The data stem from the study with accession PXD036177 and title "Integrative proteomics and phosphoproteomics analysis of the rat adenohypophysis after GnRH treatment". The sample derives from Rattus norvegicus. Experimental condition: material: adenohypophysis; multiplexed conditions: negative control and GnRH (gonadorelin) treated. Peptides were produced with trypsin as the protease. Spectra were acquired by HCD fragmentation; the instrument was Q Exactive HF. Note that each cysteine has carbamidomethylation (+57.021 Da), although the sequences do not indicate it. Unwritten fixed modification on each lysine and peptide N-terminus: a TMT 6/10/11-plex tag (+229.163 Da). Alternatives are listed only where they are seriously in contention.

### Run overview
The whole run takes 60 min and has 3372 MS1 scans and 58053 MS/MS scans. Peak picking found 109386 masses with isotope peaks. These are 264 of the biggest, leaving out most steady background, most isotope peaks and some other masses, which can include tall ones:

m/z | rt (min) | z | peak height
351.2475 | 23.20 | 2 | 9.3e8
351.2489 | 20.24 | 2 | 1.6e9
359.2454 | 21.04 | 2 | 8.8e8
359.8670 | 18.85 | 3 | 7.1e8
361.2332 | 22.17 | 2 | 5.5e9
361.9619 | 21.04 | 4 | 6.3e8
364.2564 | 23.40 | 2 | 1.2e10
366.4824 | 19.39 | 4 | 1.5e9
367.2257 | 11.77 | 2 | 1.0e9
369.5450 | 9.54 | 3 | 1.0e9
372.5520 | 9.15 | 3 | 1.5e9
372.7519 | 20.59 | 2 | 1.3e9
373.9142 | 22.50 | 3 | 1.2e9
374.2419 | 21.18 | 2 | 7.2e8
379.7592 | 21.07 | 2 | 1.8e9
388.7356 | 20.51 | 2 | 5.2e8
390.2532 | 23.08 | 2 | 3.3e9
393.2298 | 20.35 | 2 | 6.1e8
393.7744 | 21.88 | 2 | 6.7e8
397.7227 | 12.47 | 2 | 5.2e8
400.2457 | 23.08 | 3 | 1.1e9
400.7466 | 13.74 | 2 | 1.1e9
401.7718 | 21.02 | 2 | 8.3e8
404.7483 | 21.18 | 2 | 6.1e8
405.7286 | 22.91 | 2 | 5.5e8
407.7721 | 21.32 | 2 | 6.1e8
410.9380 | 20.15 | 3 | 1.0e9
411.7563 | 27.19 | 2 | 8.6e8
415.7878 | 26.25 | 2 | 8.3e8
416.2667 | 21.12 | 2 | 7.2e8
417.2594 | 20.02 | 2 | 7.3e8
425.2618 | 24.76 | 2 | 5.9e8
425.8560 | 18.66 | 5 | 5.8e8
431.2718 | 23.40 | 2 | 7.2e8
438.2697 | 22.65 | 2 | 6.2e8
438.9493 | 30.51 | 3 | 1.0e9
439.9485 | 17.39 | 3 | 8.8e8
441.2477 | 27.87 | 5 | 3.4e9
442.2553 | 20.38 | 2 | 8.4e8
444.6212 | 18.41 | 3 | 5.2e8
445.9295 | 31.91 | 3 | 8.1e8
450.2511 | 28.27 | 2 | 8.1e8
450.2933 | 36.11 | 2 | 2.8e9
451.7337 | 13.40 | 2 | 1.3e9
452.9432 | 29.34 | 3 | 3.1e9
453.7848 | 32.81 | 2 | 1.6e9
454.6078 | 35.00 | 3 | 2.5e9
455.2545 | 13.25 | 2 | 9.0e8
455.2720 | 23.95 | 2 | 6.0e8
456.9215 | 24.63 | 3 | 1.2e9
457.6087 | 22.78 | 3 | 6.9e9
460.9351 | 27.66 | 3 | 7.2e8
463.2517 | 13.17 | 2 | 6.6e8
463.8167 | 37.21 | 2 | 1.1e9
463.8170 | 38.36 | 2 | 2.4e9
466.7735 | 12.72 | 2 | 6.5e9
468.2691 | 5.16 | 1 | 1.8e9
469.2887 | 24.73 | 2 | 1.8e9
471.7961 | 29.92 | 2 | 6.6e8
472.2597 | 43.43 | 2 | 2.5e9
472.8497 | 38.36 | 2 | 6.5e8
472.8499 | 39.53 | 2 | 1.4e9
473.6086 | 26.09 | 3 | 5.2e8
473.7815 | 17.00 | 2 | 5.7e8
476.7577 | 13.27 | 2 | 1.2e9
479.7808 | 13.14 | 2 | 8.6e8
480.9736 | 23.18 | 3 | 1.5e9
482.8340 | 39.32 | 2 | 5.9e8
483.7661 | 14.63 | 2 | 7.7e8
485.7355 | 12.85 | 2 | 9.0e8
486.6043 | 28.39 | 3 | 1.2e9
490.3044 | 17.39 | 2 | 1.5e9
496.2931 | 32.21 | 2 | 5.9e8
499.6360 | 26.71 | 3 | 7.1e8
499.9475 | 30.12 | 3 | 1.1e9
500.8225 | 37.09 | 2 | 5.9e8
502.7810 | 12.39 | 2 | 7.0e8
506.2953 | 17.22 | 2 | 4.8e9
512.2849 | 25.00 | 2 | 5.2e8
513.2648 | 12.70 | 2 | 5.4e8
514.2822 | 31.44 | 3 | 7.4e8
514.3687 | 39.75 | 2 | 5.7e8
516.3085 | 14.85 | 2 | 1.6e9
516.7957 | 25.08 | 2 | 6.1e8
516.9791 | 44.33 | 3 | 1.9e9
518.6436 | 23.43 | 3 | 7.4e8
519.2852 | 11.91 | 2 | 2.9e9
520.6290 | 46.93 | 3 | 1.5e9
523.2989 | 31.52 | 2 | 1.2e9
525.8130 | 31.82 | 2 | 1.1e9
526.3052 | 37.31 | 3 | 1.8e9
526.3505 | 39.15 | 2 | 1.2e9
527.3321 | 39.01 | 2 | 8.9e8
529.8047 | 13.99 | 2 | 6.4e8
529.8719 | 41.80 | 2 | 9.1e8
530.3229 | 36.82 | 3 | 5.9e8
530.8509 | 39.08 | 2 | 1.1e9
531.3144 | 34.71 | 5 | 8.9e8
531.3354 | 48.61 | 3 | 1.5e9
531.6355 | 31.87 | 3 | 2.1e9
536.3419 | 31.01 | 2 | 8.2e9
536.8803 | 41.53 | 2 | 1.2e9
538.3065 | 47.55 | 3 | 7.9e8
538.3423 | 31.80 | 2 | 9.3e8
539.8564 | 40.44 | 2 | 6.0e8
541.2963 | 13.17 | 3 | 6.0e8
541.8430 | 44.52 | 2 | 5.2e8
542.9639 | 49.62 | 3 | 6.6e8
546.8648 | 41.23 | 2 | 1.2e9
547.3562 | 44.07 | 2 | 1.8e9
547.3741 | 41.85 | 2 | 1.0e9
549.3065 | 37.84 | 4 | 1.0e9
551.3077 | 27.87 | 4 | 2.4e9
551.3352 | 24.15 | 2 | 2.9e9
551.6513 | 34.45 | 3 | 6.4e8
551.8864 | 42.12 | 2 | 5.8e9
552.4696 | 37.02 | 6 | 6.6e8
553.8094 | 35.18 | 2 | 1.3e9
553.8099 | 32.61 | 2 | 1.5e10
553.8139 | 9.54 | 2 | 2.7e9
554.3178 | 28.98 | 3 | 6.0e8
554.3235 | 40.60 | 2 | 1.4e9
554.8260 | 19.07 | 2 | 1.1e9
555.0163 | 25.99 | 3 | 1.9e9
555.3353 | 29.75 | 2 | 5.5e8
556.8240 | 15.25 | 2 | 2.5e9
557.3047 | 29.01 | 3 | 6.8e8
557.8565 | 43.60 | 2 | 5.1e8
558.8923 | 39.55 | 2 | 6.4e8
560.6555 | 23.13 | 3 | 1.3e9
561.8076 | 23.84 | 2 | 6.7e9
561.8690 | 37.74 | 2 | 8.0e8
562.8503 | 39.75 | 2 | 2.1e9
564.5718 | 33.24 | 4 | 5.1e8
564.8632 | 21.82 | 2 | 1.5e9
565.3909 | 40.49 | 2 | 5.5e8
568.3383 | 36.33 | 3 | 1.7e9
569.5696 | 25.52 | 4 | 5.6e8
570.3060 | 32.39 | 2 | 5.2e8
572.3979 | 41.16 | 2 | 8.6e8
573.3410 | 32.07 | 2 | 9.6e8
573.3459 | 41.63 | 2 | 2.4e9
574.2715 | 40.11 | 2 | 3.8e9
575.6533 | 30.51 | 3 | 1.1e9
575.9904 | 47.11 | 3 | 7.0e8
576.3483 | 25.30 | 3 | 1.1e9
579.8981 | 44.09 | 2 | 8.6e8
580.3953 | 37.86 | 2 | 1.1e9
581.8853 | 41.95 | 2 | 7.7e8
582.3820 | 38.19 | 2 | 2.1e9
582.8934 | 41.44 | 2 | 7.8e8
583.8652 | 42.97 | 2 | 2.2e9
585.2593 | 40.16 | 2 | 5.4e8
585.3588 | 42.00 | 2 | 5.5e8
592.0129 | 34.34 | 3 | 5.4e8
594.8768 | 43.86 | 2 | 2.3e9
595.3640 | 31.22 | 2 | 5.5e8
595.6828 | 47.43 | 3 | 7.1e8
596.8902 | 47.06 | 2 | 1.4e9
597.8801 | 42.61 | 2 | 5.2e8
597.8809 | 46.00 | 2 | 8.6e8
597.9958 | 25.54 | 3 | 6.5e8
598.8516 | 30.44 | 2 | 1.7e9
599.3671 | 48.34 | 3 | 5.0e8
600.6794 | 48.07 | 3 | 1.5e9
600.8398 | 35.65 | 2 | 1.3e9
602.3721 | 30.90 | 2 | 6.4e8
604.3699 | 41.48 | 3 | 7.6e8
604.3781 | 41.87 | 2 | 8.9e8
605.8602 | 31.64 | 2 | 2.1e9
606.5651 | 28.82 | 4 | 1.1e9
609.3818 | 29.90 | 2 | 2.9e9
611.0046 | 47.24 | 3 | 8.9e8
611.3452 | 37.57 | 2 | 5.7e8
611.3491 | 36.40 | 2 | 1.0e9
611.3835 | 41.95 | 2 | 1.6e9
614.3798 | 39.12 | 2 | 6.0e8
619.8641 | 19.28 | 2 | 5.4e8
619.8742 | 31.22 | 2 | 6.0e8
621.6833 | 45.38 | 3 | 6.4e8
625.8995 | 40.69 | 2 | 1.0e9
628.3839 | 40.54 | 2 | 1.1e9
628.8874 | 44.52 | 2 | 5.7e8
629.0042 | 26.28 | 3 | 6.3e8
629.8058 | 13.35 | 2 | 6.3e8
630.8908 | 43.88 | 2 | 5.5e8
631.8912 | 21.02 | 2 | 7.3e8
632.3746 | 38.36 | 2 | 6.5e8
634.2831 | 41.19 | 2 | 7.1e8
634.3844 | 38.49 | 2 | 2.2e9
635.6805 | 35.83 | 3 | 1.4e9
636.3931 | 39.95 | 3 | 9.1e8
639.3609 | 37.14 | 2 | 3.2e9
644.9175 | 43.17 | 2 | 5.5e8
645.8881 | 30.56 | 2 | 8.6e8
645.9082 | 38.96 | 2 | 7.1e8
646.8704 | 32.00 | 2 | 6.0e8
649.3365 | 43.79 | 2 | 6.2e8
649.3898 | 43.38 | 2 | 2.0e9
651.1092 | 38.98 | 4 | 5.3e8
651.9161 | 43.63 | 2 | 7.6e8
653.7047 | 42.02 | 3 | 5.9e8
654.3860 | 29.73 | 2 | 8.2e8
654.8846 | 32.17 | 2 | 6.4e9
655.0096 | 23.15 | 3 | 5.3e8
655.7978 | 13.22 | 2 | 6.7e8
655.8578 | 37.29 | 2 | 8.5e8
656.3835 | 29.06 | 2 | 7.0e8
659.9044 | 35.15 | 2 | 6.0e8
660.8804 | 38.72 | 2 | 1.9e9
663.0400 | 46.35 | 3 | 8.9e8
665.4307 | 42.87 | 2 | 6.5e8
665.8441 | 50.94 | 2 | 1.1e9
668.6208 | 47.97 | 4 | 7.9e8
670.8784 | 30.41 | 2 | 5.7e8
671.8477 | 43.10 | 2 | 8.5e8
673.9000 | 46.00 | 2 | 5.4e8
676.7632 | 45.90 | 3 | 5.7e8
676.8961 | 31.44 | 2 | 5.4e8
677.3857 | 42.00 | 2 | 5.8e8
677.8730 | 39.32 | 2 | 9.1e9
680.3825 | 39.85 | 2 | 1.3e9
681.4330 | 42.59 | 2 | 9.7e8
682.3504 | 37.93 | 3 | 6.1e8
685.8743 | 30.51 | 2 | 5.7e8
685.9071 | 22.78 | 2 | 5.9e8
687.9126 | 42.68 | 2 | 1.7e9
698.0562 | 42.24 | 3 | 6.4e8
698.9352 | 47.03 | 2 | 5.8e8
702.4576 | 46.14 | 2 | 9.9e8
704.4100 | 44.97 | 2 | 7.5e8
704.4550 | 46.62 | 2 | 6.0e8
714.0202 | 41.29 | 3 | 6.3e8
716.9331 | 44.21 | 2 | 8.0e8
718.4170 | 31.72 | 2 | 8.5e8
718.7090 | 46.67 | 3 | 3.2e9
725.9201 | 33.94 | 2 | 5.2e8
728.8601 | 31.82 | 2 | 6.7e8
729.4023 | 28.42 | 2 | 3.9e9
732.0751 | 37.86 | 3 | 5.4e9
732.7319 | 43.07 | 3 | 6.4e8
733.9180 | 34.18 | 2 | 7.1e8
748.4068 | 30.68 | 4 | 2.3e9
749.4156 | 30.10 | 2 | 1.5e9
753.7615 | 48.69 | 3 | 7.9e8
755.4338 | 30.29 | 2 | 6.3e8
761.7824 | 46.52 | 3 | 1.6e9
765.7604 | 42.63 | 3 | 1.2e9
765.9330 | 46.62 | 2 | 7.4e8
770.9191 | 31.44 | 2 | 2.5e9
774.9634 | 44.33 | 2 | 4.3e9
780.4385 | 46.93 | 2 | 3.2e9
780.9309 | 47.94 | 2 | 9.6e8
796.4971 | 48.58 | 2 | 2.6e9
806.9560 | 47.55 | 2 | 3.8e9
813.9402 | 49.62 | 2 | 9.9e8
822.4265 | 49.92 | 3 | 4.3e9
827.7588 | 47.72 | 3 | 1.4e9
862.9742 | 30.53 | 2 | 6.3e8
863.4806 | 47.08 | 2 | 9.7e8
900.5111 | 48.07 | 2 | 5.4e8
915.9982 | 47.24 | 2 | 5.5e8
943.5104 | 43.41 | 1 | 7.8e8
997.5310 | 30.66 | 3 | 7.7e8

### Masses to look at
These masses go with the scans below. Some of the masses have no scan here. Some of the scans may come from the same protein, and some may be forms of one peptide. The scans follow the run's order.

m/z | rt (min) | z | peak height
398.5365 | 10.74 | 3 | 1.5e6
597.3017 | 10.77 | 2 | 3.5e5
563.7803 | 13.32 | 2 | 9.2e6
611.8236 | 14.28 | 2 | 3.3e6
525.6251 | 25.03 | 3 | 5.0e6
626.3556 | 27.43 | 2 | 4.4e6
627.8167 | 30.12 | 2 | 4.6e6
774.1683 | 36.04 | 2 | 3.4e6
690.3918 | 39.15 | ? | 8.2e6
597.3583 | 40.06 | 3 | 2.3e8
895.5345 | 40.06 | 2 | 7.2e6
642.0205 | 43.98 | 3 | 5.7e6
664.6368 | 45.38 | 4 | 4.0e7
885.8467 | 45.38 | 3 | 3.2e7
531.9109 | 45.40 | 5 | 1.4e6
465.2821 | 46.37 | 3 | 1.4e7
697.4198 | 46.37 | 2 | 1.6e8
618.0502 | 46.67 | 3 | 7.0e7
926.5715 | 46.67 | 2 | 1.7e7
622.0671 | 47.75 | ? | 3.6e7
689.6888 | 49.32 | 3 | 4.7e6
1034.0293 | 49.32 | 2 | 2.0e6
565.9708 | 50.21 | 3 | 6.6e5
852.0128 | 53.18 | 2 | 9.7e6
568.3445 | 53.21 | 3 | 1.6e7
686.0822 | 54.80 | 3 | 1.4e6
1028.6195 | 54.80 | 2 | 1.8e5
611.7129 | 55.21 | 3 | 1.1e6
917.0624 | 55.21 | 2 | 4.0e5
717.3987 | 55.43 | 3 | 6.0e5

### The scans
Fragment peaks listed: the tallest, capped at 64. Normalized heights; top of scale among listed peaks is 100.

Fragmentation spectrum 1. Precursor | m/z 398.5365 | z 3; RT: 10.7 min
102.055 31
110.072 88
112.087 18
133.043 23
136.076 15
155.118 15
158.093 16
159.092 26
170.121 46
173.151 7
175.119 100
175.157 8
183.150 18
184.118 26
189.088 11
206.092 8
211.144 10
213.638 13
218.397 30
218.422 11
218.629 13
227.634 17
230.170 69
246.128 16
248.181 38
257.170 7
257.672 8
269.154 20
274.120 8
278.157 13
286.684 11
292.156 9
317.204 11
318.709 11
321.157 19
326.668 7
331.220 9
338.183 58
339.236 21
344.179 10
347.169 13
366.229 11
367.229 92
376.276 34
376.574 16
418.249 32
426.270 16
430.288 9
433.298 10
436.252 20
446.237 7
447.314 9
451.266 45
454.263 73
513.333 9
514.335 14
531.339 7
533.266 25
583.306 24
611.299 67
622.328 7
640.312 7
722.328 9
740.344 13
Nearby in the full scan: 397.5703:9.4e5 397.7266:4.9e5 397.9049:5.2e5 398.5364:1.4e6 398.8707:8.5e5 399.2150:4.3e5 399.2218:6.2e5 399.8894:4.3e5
What each peak is: y1 at 175.119 | y2 at 338.183 | y3 at 451.266 | y4 at 611.299 | y5 at 740.344 | b1 at 367.229 | b1(2+) at 184.118 | b2 at 454.263 | b2(2+) at 227.634 | b3 at 583.306 | b3(2+) at 292.156 | y1-NH3 at 158.093 | y2-NH3 at 321.157 | y5-H2O at 722.328 | b2-H2O at 436.252 | b2-H2O(2+) at 218.629 | a1 at 339.236 | a2 at 426.270 | internal CI-CO at 246.128 | internal CI at 274.120 | immonium E at 102.055 | immonium H at 110.072 | immonium R-NH3 at 112.087 | immonium C(cam) at 133.043 | immonium Y at 136.076 | cleaved tag at 230.170
Candidate: HSECIYR - 99%

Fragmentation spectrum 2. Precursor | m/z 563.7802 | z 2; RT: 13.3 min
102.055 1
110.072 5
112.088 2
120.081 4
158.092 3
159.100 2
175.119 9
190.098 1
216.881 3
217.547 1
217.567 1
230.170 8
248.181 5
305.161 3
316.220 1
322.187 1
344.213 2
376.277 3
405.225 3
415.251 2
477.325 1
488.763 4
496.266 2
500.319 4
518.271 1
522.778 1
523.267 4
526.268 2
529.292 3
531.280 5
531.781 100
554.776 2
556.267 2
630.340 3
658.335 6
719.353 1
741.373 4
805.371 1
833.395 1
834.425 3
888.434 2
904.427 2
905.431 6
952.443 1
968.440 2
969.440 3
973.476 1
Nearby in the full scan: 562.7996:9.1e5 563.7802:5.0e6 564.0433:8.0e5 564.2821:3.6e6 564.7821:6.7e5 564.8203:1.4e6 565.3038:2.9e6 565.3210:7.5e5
What each peak is: y1 at 175.119 | y2 at 322.187 | b1 at 344.213 | b2 at 415.251 | b3 at 529.292 | b4 at 658.335 | b5 at 805.371 | b6 at 952.443 | y1-NH3 at 158.092 | y2-NH3 at 305.161 | y3-CH4SO at 405.225 | b5-CH4SO at 741.373 | a1 at 316.220 | a4 at 630.340 | parent-CH4SO(2+) at 531.781 | parent-H2O(2+) at 554.776 | immonium E at 102.055 | immonium R-NH3 at 112.088 | immonium F at 120.081 | cleaved tag at 230.170
Candidate: NANEM(ox)FR - 99%

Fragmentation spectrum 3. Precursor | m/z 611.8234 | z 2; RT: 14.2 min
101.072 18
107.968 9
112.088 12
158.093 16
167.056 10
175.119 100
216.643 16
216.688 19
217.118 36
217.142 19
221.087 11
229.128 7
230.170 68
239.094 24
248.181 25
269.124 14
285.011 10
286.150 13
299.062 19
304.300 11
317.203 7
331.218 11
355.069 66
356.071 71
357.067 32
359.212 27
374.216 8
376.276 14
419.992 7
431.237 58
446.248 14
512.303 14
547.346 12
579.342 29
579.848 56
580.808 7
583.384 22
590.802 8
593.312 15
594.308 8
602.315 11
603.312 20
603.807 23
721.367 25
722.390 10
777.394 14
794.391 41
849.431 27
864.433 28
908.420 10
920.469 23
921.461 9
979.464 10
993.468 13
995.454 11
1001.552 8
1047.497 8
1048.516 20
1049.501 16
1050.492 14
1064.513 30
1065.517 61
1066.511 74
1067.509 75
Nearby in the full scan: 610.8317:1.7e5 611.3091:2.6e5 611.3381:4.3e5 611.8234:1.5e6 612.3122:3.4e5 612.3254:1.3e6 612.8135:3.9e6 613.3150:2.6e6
What each peak is: y1 at 175.119 | y3 at 374.216 | y6 at 777.394 | y7 at 864.433 | b1 at 359.212 | b2 at 446.248 | b3 at 593.312 | b4 at 721.367 | b5 at 849.431 | b6 at 920.469 | b7 at 1048.516 | y1-NH3 at 158.093 | y2-NH3 at 286.150 | a1 at 331.218 | parent-NH3(2+) at 603.312 | immonium Q at 101.072 | immonium R-NH3 at 112.088 | cleaved tag at 230.170
Candidate: ESFQQAQR - 99%

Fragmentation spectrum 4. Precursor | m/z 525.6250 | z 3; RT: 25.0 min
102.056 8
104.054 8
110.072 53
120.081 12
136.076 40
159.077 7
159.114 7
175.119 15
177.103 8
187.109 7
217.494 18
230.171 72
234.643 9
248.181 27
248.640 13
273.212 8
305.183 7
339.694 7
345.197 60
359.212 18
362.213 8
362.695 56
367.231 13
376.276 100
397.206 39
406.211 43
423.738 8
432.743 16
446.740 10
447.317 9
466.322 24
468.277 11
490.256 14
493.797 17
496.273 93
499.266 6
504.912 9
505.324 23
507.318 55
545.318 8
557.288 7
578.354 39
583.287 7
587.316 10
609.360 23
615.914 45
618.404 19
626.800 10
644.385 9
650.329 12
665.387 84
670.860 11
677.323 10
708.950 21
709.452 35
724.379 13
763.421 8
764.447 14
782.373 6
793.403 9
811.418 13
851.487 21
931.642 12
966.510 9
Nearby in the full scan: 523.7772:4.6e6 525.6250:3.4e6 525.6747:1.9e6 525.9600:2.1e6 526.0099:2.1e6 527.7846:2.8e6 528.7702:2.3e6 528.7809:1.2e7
What each peak is: y1 at 376.276 | y2 at 507.318 | y3 at 578.354 | y4 at 665.387 | y5 at 764.447 | y6 at 851.487 | y7 at 966.510 | b1 at 359.212 | b2 at 496.273 | b2(2+) at 248.640 | b3 at 609.360 | b3(2+) at 305.183 | b4 at 724.379 | b4(2+) at 362.695 | b5 at 811.418 | b5(2+) at 406.211 | b7(2+) at 499.266 | b5-H2O at 793.403 | b5-H2O(2+) at 397.206 | b6-H2O(2+) at 446.740 | b7-H2O(2+) at 490.256 | a2 at 468.277 | internal SA at 159.077 | internal SV-CO at 159.114 | internal SV at 187.109 | immonium E at 102.056 | immonium M at 104.054 | immonium H at 110.072 | cleaved tag at 230.171
Candidate: EHIN(deam)SVSAMK - 99%

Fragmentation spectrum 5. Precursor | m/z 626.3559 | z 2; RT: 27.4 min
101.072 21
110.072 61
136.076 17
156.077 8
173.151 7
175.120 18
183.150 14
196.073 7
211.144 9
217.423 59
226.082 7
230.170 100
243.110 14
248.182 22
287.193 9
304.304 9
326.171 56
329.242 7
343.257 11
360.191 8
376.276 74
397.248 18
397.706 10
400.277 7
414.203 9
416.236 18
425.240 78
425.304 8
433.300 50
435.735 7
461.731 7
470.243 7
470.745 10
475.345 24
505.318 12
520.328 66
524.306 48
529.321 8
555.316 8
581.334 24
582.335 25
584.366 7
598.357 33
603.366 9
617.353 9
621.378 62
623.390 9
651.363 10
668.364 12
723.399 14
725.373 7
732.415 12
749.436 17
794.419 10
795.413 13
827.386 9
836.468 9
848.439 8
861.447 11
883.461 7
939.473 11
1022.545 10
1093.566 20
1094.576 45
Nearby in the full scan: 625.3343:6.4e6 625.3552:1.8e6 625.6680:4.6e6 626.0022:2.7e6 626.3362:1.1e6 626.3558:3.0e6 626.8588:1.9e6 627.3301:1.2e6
What each peak is: y1 at 376.276 | y2 at 505.318 | y4 at 723.399 | y5 at 836.468 | b1 at 287.193 | b2 at 416.236 | b3 at 529.321 | parent-H2O(2+) at 617.353 | cleaved tag at 230.170
Candidate: GEISMEK - 90%

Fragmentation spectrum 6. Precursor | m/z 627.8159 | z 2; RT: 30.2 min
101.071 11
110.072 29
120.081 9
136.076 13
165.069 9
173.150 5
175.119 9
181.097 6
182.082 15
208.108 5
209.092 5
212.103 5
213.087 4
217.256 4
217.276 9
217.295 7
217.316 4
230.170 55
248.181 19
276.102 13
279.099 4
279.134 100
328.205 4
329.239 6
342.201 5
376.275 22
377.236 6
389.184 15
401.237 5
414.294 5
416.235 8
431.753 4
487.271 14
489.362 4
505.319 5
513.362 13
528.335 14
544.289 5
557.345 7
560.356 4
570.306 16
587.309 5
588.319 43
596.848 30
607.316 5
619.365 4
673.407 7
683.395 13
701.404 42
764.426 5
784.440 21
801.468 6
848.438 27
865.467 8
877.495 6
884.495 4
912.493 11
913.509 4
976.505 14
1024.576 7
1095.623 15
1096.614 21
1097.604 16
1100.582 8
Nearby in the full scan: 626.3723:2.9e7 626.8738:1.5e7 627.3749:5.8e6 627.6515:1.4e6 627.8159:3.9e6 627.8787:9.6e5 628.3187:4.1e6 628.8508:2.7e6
What each peak is: y1 at 182.082 | y2 at 279.134 | b2 at 416.235 | b3 at 487.271 | b4 at 588.319 | b5 at 701.404 | b6 at 848.438 | b7 at 976.505 | y3-H2O at 389.184 | b4-H2O at 570.306 | b5-H2O at 683.395 | b6-CH4SO at 784.440 | b7-CH4SO at 912.493 | a5 at 673.407 | immonium Q at 101.071 | immonium Y at 136.076 | cleaved tag at 230.170
Candidate: DAATIM(ox)QPY - 99%

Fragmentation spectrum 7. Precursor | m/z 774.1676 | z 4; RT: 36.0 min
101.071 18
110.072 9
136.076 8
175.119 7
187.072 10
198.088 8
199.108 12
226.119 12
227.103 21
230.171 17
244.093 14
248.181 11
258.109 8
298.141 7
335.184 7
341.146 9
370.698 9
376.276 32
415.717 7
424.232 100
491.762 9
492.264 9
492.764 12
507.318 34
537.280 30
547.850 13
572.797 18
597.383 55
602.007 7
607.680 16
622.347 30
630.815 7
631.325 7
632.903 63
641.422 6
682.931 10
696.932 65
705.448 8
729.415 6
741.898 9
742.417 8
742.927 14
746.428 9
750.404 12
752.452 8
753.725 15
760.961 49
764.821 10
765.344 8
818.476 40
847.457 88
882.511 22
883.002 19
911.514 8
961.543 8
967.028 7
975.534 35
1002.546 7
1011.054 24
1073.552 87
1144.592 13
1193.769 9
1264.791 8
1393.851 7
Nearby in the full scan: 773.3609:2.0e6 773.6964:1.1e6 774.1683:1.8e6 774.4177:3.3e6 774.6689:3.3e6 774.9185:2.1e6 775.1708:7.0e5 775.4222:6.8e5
What each peak is: y1 at 376.276 | y2 at 507.318 | y3 at 622.347 | y4 at 750.404 | y5 at 847.457 | y5(2+) at 424.232 | y7 at 1073.552 | y7(2+) at 537.280 | y8 at 1144.592 | y8(2+) at 572.797 | b8(2+) at 547.850 | b9 at 1193.769 | b9(2+) at 597.383 | b10 at 1264.791 | b10(2+) at 632.903 | b11(2+) at 696.932 | b12(2+) at 760.961 | b13(2+) at 818.476 | b14(2+) at 882.511 | b16(2+) at 975.534 | b17(2+) at 1011.054 | y5-NH3(2+) at 415.717 | b12-NH3(2+) at 752.452 | b16-NH3(2+) at 967.028 | b17-NH3(2+) at 1002.546 | internal GE at 187.072 | internal PE-CO at 199.108 | internal PQ at 226.119 | internal PE at 227.103 | internal QN(deam) at 244.093 | internal GEA at 258.109 | internal EAP at 298.141 | internal PQD at 341.146 | immonium Q at 101.071 | cleaved tag at 230.171
Candidate: VLRPQVTAVAQQN(deam)QGEAPEPQDMK - 95%

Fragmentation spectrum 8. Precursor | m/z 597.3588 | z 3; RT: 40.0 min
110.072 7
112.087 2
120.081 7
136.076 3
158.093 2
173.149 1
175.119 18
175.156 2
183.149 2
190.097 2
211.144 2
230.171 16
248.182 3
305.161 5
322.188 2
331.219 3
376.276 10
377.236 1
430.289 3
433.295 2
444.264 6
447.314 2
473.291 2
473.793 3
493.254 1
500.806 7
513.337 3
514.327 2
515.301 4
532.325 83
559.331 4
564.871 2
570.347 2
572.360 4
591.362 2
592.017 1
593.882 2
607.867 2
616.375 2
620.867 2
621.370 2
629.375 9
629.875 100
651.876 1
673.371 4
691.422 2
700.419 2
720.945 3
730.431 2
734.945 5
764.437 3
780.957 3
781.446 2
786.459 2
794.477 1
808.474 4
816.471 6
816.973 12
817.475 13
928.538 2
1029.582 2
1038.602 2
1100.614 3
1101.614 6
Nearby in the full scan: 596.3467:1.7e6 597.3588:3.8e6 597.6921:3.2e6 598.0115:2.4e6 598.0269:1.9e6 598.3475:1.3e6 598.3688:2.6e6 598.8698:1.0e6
What each peak is: y1 at 175.119 | y2 at 322.188 | y4 at 532.325 | y8(2+) at 616.375 | y10(2+) at 730.431 | b1 at 331.219 | b2 at 430.289 | b3 at 559.331 | b4 at 673.371 | b5 at 786.459 | b6(2+) at 572.360 | b7(2+) at 629.875 | b9(2+) at 734.945 | b10(2+) at 808.474 | y1-NH3 at 158.093 | y2-NH3 at 305.161 | y4-NH3 at 515.301 | y8-NH3(2+) at 607.867 | b7-H2O(2+) at 620.867 | b7-NH3(2+) at 621.370 | parent-H2O(3+) at 591.362 | internal PL-CO at 183.149 | internal PL at 211.144 | internal KD at 473.291 | internal KDP at 570.347 | internal NIKD at 700.419 | immonium R-NH3 at 112.087 | immonium F at 120.081 | cleaved tag at 230.171
Candidate: TVENIKDPLFR - 99%

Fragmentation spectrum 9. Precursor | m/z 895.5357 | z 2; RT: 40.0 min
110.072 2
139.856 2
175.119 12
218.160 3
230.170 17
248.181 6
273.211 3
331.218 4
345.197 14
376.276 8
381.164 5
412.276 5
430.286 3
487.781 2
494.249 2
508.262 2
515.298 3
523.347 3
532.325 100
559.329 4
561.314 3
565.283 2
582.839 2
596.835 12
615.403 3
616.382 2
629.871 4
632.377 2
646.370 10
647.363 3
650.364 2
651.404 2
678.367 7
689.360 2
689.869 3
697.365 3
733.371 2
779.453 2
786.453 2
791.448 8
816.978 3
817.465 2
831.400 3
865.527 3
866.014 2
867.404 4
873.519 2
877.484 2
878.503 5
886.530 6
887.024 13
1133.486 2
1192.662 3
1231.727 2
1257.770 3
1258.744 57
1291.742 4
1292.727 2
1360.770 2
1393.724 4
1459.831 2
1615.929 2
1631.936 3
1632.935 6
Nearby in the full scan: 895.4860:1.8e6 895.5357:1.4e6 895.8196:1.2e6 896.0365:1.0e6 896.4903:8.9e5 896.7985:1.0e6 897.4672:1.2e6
The same neutral mass as scan 8, in a different charge state and at about the same time. Shared peaks include that scan's b1, b2, b3, b5, b7(2+), y1, y4 and y8(2+).
What each peak is: y1 at 175.119 | y4 at 532.325 | y5 at 647.363 | y8 at 1231.727 | y8(2+) at 616.382 | y9 at 1360.770 | y10 at 1459.831 | b1 at 331.218 | b2 at 430.286 | b3 at 559.329 | b5 at 786.453 | b7 at 1258.744 | b7(2+) at 629.871 | b10 at 1615.929 | y4-NH3 at 515.298 | b2-H2O at 412.276 | parent-H2O(2+) at 886.530 | parent-NH3(2+) at 887.024 | cleaved tag at 230.170
Candidate: TVENIKDPLFR - 99%

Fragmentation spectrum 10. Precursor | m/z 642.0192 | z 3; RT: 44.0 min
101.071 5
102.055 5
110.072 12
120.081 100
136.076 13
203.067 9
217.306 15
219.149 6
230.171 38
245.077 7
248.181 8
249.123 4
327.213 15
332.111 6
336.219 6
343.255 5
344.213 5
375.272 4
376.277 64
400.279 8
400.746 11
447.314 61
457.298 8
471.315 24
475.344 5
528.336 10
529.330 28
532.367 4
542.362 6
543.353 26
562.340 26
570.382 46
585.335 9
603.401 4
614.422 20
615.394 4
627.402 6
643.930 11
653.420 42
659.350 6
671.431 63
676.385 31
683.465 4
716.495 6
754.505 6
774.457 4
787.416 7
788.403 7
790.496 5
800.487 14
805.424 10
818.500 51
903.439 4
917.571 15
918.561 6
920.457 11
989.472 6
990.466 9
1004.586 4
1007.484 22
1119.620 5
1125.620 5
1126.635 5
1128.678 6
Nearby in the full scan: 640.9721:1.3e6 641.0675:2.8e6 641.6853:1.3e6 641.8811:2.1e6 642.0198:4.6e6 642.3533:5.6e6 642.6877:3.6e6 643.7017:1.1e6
What each peak is: y1 at 376.277 | y2 at 447.314 | y3 at 562.340 | y4 at 676.385 | y5 at 805.424 | y6 at 920.457 | y7 at 1007.484 | b2 at 400.279 | b3 at 471.315 | b4 at 570.382 | b5 at 671.431 | b6 at 818.500 | b7 at 917.571 | b9 at 1119.620 | y4-NH3 at 659.350 | y5-H2O at 787.416 | y5-NH3 at 788.403 | y6-NH3 at 903.439 | y7-H2O at 989.472 | y7-NH3 at 990.466 | b5-H2O at 653.420 | b6-H2O at 800.487 | internal SD at 203.067 | internal DE at 245.077 | internal TF at 249.123 | internal SDE at 332.111 | immonium E at 102.055 | immonium F at 120.081 | cleaved tag at 230.171
Candidate: GLAVTFVSDENDAK - 99%

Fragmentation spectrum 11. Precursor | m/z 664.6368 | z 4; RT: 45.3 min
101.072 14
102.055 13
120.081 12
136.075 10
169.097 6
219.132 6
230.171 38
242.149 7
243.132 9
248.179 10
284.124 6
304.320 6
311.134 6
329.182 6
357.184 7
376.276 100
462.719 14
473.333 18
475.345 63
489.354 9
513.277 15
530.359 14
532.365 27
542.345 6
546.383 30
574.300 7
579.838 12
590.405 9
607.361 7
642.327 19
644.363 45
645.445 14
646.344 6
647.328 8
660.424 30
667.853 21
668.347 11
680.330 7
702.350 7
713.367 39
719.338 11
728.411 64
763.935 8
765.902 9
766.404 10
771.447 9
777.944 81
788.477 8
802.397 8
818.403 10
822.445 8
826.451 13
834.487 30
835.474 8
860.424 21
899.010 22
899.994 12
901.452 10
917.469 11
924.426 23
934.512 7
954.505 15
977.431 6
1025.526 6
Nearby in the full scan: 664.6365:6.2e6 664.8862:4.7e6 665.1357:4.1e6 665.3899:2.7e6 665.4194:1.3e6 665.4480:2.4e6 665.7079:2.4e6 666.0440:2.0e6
What each peak is: y1 at 376.276 | y2 at 475.345 | y3 at 546.383 | y4 at 660.424 | y5 at 788.477 | b4 at 702.350 | b6(2+) at 579.838 | b7(2+) at 644.363 | b9(2+) at 728.411 | b10(2+) at 777.944 | b11(2+) at 834.487 | b12(2+) at 899.010 | b13(2+) at 934.512 | y5-NH3 at 771.447 | internal PA at 169.097 | internal IE at 243.132 | immonium Q at 101.072 | immonium E at 102.055 | cleaved tag at 230.171
Candidate: EDLDKVEPAVIEAQNAVK - 99%

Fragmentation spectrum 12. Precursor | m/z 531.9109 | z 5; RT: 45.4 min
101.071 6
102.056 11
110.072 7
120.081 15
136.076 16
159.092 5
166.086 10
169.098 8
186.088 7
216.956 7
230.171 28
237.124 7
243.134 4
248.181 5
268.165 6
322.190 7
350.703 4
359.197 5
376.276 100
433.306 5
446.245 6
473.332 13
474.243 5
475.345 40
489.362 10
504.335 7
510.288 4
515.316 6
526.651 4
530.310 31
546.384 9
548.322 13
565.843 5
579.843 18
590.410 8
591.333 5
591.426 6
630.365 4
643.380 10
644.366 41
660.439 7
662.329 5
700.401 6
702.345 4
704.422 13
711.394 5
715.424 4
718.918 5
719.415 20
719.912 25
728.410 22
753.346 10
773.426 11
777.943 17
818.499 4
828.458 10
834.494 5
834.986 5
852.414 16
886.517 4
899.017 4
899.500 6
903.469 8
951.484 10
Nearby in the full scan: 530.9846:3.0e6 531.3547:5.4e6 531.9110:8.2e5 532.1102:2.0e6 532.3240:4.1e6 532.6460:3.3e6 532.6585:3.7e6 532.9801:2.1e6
Same neutral mass as scan 11, in a different charge state and at about the same time. Recurring here: that scan's b7(2+), b9(2+), b10(2+), b11(2+), b12(2+), y1, y2 and y3.
What each peak is: y1 at 376.276 | y2 at 475.345 | y3 at 546.384 | b2 at 474.243 | b4 at 702.345 | b5(2+) at 530.310 | b6(2+) at 579.843 | b7(2+) at 644.366 | b9(2+) at 728.410 | b10(2+) at 777.943 | b11(2+) at 834.494 | b12(2+) at 899.017 | b9-H2O(2+) at 719.415 | a2 at 446.245 | internal PA at 169.098 | internal NA at 186.088 | internal IE at 243.134 | internal PAV at 268.165 | immonium Q at 101.071 | immonium E at 102.056 | cleaved tag at 230.171 | b9-H2O(2+)+i at 719.912
Candidate: EDLDKVEPAVIEAQNAVK - 99%

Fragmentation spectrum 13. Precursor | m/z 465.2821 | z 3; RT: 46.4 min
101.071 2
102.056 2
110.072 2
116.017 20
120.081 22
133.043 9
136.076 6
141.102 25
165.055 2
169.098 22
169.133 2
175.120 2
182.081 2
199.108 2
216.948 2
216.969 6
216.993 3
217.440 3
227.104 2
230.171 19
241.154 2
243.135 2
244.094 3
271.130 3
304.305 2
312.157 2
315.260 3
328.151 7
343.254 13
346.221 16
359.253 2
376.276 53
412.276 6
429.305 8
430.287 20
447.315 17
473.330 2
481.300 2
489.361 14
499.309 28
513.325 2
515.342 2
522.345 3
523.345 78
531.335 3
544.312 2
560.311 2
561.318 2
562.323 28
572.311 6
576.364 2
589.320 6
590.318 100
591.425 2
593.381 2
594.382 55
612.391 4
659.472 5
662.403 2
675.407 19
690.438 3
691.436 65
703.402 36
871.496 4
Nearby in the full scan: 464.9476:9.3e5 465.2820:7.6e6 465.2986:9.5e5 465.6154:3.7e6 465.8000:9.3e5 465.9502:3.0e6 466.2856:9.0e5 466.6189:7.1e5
What each peak is: y1 at 376.276 | y2 at 523.345 | y3 at 594.382 | y4 at 691.436 | y4(2+) at 346.221 | b1 at 343.254 | b2 at 430.287 | b3 at 590.318 | b4 at 703.402 | b6 at 871.496 | y1-NH3 at 359.253 | b2-H2O at 412.276 | b3-H2O at 572.311 | a1 at 315.260 | a3 at 562.323 | a4 at 675.407 | internal PA-CO at 141.102 | internal PA at 169.098 | immonium F at 120.081 | immonium C(cam) at 133.043 | cleaved tag at 230.171
Candidate: LSCLPAFK - 99%

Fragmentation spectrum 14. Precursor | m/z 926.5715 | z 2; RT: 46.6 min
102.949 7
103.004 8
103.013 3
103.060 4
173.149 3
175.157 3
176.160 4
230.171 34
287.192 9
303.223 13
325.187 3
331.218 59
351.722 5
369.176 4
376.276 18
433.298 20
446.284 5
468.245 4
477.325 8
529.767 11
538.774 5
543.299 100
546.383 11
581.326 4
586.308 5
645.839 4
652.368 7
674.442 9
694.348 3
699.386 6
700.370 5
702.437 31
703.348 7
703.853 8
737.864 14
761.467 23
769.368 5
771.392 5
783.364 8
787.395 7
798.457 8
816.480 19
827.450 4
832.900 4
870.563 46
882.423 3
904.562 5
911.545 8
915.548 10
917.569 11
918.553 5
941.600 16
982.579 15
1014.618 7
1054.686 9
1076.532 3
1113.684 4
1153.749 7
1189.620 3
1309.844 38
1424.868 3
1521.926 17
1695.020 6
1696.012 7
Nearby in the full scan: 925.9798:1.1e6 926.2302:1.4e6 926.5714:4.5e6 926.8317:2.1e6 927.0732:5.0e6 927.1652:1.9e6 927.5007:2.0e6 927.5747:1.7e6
What each peak is: y1 at 376.276 | y2 at 433.298 | y3 at 546.383 | y4 at 674.442 | y6 at 870.563 | y7 at 941.600 | y8 at 1054.686 | y9 at 1153.749 | y11 at 1309.844 | y12 at 1424.868 | y13 at 1521.926 | y13(2+) at 761.467 | b1 at 331.218 | b3 at 543.299 | b5 at 699.386 | b6 at 798.457 | b7 at 911.545 | b8 at 982.579 | a1 at 303.223 | parent-H2O(2+) at 917.569 | internal PVQ at 325.187 | internal PN(deam)GV at 369.176 | internal PN(deam)GVV at 468.245 | internal PN(deam)GVVL at 581.326 | cleaved tag at 230.171
Candidate: TPN(deam)GVVLAPVQLGK - 99%

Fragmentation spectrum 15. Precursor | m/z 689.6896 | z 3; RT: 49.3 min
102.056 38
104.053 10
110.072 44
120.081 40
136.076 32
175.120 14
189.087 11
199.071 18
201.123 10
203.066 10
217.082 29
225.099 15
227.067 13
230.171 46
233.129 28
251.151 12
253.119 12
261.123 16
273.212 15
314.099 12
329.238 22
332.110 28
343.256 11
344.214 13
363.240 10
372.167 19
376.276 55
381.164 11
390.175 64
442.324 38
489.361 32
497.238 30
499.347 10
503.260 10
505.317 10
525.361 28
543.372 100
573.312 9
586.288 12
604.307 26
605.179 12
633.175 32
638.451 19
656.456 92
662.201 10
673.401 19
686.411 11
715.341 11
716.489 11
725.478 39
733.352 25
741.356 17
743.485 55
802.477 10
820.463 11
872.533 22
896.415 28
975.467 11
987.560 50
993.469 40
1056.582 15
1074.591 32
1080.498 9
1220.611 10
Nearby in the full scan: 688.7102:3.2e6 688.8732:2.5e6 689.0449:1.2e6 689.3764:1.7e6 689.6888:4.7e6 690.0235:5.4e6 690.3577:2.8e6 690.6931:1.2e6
What each peak is: y2 at 253.119 | y3 at 390.175 | y4 at 503.260 | y5 at 604.307 | y6 at 733.352 | y7 at 896.415 | y8 at 993.469 | y8(2+) at 497.238 | y9 at 1080.498 | b1 at 329.238 | b2 at 442.324 | b3 at 543.372 | b4 at 656.456 | b5 at 743.485 | b6 at 872.533 | b7 at 987.560 | b8 at 1074.591 | y3-H2O at 372.167 | y6-H2O at 715.341 | y8-H2O at 975.467 | b3-H2O at 525.361 | b4-H2O at 638.451 | b5-H2O at 725.478 | b8-H2O at 1056.582 | internal SE-CO at 189.087 | internal SE-H2O at 199.071 | internal LS at 201.123 | internal DS at 203.066 | internal SE at 217.082 | internal HS at 225.099 | internal PY-CO at 233.129 | internal LH at 251.151 | internal PY at 261.123 | internal SED-H2O at 314.099 | internal SED at 332.110 | internal PYETLH at 741.356 | immonium E at 102.056 | immonium H at 110.072 | immonium F at 120.081 | immonium Y at 136.076 | cleaved tag at 230.171
Candidate: VLTLSEDSPYETLHSF - 99%

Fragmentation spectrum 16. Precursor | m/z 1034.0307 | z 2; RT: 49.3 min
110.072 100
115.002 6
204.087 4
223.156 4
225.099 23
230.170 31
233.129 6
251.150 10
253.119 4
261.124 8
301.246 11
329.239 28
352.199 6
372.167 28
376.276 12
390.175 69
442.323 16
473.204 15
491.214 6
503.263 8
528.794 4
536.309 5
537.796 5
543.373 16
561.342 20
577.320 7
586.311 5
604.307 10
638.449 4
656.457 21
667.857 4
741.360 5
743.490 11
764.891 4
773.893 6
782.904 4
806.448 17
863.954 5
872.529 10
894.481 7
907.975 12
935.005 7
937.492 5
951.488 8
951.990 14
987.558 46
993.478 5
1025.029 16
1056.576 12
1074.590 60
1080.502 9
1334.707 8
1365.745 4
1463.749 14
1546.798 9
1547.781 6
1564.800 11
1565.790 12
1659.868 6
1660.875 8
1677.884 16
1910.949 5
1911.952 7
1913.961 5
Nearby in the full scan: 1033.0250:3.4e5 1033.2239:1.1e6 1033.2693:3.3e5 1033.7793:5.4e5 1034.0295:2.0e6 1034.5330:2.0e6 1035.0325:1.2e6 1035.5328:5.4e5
Same neutral mass as scan 15, at another charge and at about the same time. Shared peaks include scan 15's b7, b8, y2, y3, y4, y5, y8 and y9.
What each peak is: y2 at 253.119 | y3 at 390.175 | y4 at 503.263 | y5 at 604.307 | y8 at 993.478 | y9 at 1080.502 | b1 at 329.239 | b2 at 442.323 | b3 at 543.373 | b4 at 656.457 | b5 at 743.490 | b6 at 872.529 | b7 at 987.558 | b8 at 1074.590 | b10 at 1334.707 | b11 at 1463.749 | b12 at 1564.800 | b13 at 1677.884 | b14(2+) at 907.975 | b15(2+) at 951.488 | y3-H2O at 372.167 | b4-H2O at 638.449 | b8-H2O at 1056.576 | b12-H2O at 1546.798 | b13-H2O at 1659.868 | a1 at 301.246 | parent-H2O(2+) at 1025.029 | internal LH-CO at 223.156 | internal HS at 225.099 | internal PY-CO at 233.129 | internal LH at 251.150 | internal PY at 261.124 | internal TLH at 352.199 | internal PYET at 491.214 | internal PYETLH at 741.360 | immonium H at 110.072 | cleaved tag at 230.170 | b15(2+)+i at 951.990 | b13-H2O+i at 1660.875
Candidate: VLTLSEDSPYETLHSF - 99%

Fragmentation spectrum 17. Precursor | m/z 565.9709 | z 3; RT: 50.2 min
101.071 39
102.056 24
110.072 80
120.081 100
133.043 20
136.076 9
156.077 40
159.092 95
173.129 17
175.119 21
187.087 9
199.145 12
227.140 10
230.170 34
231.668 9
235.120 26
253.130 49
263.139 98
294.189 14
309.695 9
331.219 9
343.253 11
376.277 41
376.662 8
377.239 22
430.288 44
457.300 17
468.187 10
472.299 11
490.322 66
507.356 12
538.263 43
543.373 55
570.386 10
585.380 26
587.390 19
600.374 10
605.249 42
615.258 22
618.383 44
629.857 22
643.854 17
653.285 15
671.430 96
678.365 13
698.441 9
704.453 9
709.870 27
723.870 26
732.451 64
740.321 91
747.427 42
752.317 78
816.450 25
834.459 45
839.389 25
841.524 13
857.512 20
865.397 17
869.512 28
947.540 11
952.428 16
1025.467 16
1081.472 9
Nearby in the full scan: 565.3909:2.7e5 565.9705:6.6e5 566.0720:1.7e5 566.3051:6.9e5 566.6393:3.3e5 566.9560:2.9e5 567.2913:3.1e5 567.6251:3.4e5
What each peak is: y1 at 175.119 | y4 at 538.263 | y5 at 653.285 | y6 at 740.321 | y7 at 839.389 | y8 at 1025.467 | b1 at 331.219 | b2 at 430.288 | b3 at 543.373 | b4 at 671.430 | b5 at 857.512 | immonium Q at 101.071 | immonium E at 102.056 | immonium F at 120.081 | immonium W at 159.092 | cleaved tag at 230.170
Candidate: TVIQWVSDFSER - 99%

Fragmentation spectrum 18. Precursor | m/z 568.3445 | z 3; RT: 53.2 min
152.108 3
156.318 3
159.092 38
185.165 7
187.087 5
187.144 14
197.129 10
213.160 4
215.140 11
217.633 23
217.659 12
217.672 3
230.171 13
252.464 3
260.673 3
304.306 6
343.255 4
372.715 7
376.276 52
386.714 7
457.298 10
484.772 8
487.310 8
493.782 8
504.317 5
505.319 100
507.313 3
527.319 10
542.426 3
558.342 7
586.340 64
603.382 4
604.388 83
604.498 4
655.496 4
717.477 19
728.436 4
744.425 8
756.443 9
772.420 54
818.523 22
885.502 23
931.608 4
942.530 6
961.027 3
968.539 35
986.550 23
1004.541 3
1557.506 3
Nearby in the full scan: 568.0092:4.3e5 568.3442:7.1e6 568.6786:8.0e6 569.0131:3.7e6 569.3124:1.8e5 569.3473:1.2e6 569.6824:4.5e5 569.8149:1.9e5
What each peak is: y1 at 376.276 | y2 at 505.319 | y3 at 604.388 | y4 at 717.477 | y5 at 818.523 | y6 at 931.608 | b1 at 343.255 | b2 at 457.298 | b3 at 586.340 | b4 at 772.420 | b5 at 885.502 | b6 at 986.550 | y2-H2O at 487.310 | b6-H2O at 968.539 | a3 at 558.342 | a4 at 744.425 | internal LV-CO at 185.165 | internal LT-CO at 187.144 | internal LT-H2O at 197.129 | internal LV at 213.160 | internal LT at 215.140 | immonium W at 159.092 | cleaved tag at 230.171
Candidate: INEWLTLVEK - 99%

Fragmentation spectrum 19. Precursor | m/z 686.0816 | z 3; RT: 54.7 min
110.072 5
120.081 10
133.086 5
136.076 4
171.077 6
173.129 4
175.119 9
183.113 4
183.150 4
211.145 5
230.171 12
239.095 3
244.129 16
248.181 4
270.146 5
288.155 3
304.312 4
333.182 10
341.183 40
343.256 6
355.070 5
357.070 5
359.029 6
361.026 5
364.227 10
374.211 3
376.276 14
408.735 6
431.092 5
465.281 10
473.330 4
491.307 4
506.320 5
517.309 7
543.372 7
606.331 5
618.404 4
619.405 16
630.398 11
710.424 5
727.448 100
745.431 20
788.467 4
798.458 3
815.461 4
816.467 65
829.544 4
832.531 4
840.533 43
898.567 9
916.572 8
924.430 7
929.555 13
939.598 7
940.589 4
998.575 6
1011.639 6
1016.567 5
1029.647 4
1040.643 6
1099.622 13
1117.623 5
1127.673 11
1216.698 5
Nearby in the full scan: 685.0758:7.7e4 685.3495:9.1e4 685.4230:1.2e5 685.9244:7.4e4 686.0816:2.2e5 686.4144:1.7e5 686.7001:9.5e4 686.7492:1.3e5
What each peak is: y1 at 175.119 | y4 at 517.309 | y6 at 727.448 | y6(2+) at 364.227 | y7 at 840.533 | y8 at 939.598 | y9 at 1040.643 | y10 at 1127.673 | b1 at 343.256 | b3 at 543.372 | b4 at 630.398 | b5 at 745.431 | b6 at 816.467 | b7 at 929.555 | b9 at 1117.623 | b10 at 1216.698 | y6-NH3 at 710.424 | b6-H2O at 798.458 | b8-H2O at 998.575 | b9-H2O at 1099.622 | a6 at 788.467 | internal LP-CO at 183.150 | internal LP at 211.145 | internal SLS-H2O at 270.146 | internal SLS at 288.155 | cleaved tag at 230.171
Candidate: LSLSN(deam)AISTVLPLTQLR - 98%

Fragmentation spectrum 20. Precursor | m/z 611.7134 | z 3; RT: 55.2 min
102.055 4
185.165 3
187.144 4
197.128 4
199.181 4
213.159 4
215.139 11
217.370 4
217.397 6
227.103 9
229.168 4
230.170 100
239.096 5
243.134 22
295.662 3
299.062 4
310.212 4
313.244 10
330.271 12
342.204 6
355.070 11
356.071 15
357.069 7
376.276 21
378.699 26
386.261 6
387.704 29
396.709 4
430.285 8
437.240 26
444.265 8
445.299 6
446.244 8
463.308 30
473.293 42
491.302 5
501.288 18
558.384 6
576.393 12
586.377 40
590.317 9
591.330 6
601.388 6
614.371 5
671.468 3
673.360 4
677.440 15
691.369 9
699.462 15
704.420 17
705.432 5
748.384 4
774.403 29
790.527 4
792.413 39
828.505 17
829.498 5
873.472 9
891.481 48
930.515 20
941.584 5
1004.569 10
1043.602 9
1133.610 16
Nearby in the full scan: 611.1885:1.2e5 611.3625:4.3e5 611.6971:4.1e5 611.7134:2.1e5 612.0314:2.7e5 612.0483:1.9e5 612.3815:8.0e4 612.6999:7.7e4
What each peak is: y1 at 376.276 | y2 at 463.308 | y3 at 576.393 | y4 at 677.440 | y5 at 790.527 | b2 at 444.265 | b3 at 591.330 | b4 at 704.420 | b6 at 930.515 | b7 at 1043.602 | y2-H2O at 445.299 | y3-H2O at 558.384 | immonium E at 102.055 | cleaved tag at 230.170
Candidate: VN(deam)FLPEIITLSK - 98%

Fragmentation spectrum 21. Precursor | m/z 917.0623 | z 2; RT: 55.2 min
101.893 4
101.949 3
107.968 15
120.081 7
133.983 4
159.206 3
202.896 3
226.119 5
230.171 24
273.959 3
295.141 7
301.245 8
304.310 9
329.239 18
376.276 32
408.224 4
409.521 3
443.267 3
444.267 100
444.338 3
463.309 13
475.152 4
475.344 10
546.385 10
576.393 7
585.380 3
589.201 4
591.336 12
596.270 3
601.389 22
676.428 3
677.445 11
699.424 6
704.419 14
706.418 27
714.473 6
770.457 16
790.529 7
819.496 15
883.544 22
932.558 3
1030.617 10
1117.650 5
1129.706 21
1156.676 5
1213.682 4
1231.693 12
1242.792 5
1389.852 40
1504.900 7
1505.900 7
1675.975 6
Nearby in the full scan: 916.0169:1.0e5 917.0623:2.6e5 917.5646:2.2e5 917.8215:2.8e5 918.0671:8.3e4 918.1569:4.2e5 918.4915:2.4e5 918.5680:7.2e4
The same neutral mass as scan 20, in a different charge state and at about the same time. Shared peaks include that scan's b2, b3, b4, y1, y2, y3, y4 and y5.
What each peak is: y1 at 376.276 | y2 at 463.309 | y3 at 576.393 | y4 at 677.445 | y5 at 790.529 | y8 at 1129.706 | y9 at 1242.792 | y10 at 1389.852 | y11 at 1504.900 | b1 at 329.239 | b2 at 444.267 | b3 at 591.336 | b4 at 704.419 | b8 at 1156.676 | a1 at 301.245 | a4 at 676.428 | immonium F at 120.081 | cleaved tag at 230.171 | y11+i at 1505.900
Candidate: VN(deam)FLPEIITLSK - 99%

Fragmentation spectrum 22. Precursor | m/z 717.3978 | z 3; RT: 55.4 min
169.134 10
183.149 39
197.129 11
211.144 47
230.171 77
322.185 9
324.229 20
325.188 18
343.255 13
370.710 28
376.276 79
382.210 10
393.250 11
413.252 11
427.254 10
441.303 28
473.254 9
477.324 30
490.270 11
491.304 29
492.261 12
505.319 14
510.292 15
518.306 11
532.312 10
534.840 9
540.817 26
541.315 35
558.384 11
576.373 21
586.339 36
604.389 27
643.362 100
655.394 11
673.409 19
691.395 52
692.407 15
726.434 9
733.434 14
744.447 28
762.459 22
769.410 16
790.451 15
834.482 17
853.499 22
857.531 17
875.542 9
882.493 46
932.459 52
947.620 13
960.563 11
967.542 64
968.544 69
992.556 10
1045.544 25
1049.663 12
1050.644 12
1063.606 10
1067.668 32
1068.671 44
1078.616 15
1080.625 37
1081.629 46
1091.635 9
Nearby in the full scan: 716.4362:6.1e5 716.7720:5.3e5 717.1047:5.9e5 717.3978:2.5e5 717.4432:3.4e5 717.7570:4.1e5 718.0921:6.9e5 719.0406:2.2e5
What each peak is: y1 at 376.276 | y2 at 491.304 | y3 at 604.389 | y4 at 733.434 | y5 at 834.482 | y7 at 992.556 | b2 at 492.261 | b6 at 932.459 | b7 at 1045.544 | cleaved tag at 230.171
Candidate: DFPLN(deam)DLLSATELDK - 95%

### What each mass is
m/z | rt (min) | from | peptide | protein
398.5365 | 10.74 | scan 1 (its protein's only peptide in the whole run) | HSECIYR | Pde10a (rests on one peptide)
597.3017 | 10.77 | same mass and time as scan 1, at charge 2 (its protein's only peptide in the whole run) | HSECIYR | Pde10a (rests on one peptide)
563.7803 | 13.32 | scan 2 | NANEM(ox)FR | Dync1h1
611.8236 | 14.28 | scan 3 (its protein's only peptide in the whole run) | ESFQQAQR | Pard3 (rests on one peptide)
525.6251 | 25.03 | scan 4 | EHIN(deam)SVSAMK | Dync1h1
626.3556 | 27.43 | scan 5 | GEISMEK | Mfap1a
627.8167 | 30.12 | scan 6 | DAATIM(ox)QPY | Dync1h1
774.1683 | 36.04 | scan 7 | VLRPQVTAVAQQN(deam)QGEAPEPQDMK | Dync1h1
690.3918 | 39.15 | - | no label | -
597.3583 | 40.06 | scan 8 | TVENIKDPLFR | Dync1h1
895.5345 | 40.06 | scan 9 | TVENIKDPLFR | Dync1h1
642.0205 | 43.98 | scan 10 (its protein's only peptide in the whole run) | GLAVTFVSDENDAK | Ddx39a (rests on one peptide)
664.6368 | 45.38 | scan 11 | EDLDKVEPAVIEAQNAVK | Dync1h1
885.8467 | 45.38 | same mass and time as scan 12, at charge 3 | EDLDKVEPAVIEAQNAVK | Dync1h1
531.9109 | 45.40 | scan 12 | EDLDKVEPAVIEAQNAVK | Dync1h1
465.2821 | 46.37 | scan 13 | LSCLPAFK | Dync1h1
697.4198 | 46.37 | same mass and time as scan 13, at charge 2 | LSCLPAFK | Dync1h1
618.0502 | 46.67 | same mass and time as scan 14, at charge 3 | TPN(deam)GVVLAPVQLGK | Dync1h1
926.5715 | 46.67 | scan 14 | TPN(deam)GVVLAPVQLGK | Dync1h1
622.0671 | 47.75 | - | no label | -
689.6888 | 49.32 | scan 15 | VLTLSEDSPYETLHSF | Dync1h1
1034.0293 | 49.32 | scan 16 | VLTLSEDSPYETLHSF | Dync1h1
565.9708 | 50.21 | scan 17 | TVIQWVSDFSER | Dync1h1
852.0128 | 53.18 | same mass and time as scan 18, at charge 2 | INEWLTLVEK | Dync1h1
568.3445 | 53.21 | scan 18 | INEWLTLVEK | Dync1h1
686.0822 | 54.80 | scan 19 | LSLSN(deam)AISTVLPLTQLR | Dync1h1
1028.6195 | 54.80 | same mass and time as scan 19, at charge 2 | LSLSN(deam)AISTVLPLTQLR | Dync1h1
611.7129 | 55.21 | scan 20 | VN(deam)FLPEIITLSK | Dync1h1
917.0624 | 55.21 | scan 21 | VN(deam)FLPEIITLSK | Dync1h1
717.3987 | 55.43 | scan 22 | DFPLN(deam)DLLSATELDK | Dync1h1

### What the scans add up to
- Scans 2, 4, 6, 7, 8, 9, 11, 12, 13, 14, 15, 16, 17, 18, 19, 20, 21 and 22: 14 peptides of Cytoplasmic dynein 1 heavy chain 1 (Dync1h1, P38650). These scans cover residues 135-150, 336-350, 481-504, 575-581, 735-746, 1497-1506, 1696-1705, 2416-2424, 2642-2655, 3278-3295, 3936-3943, 4399-4409, 4472-4483 and 4573-4589 of its 4644 residues.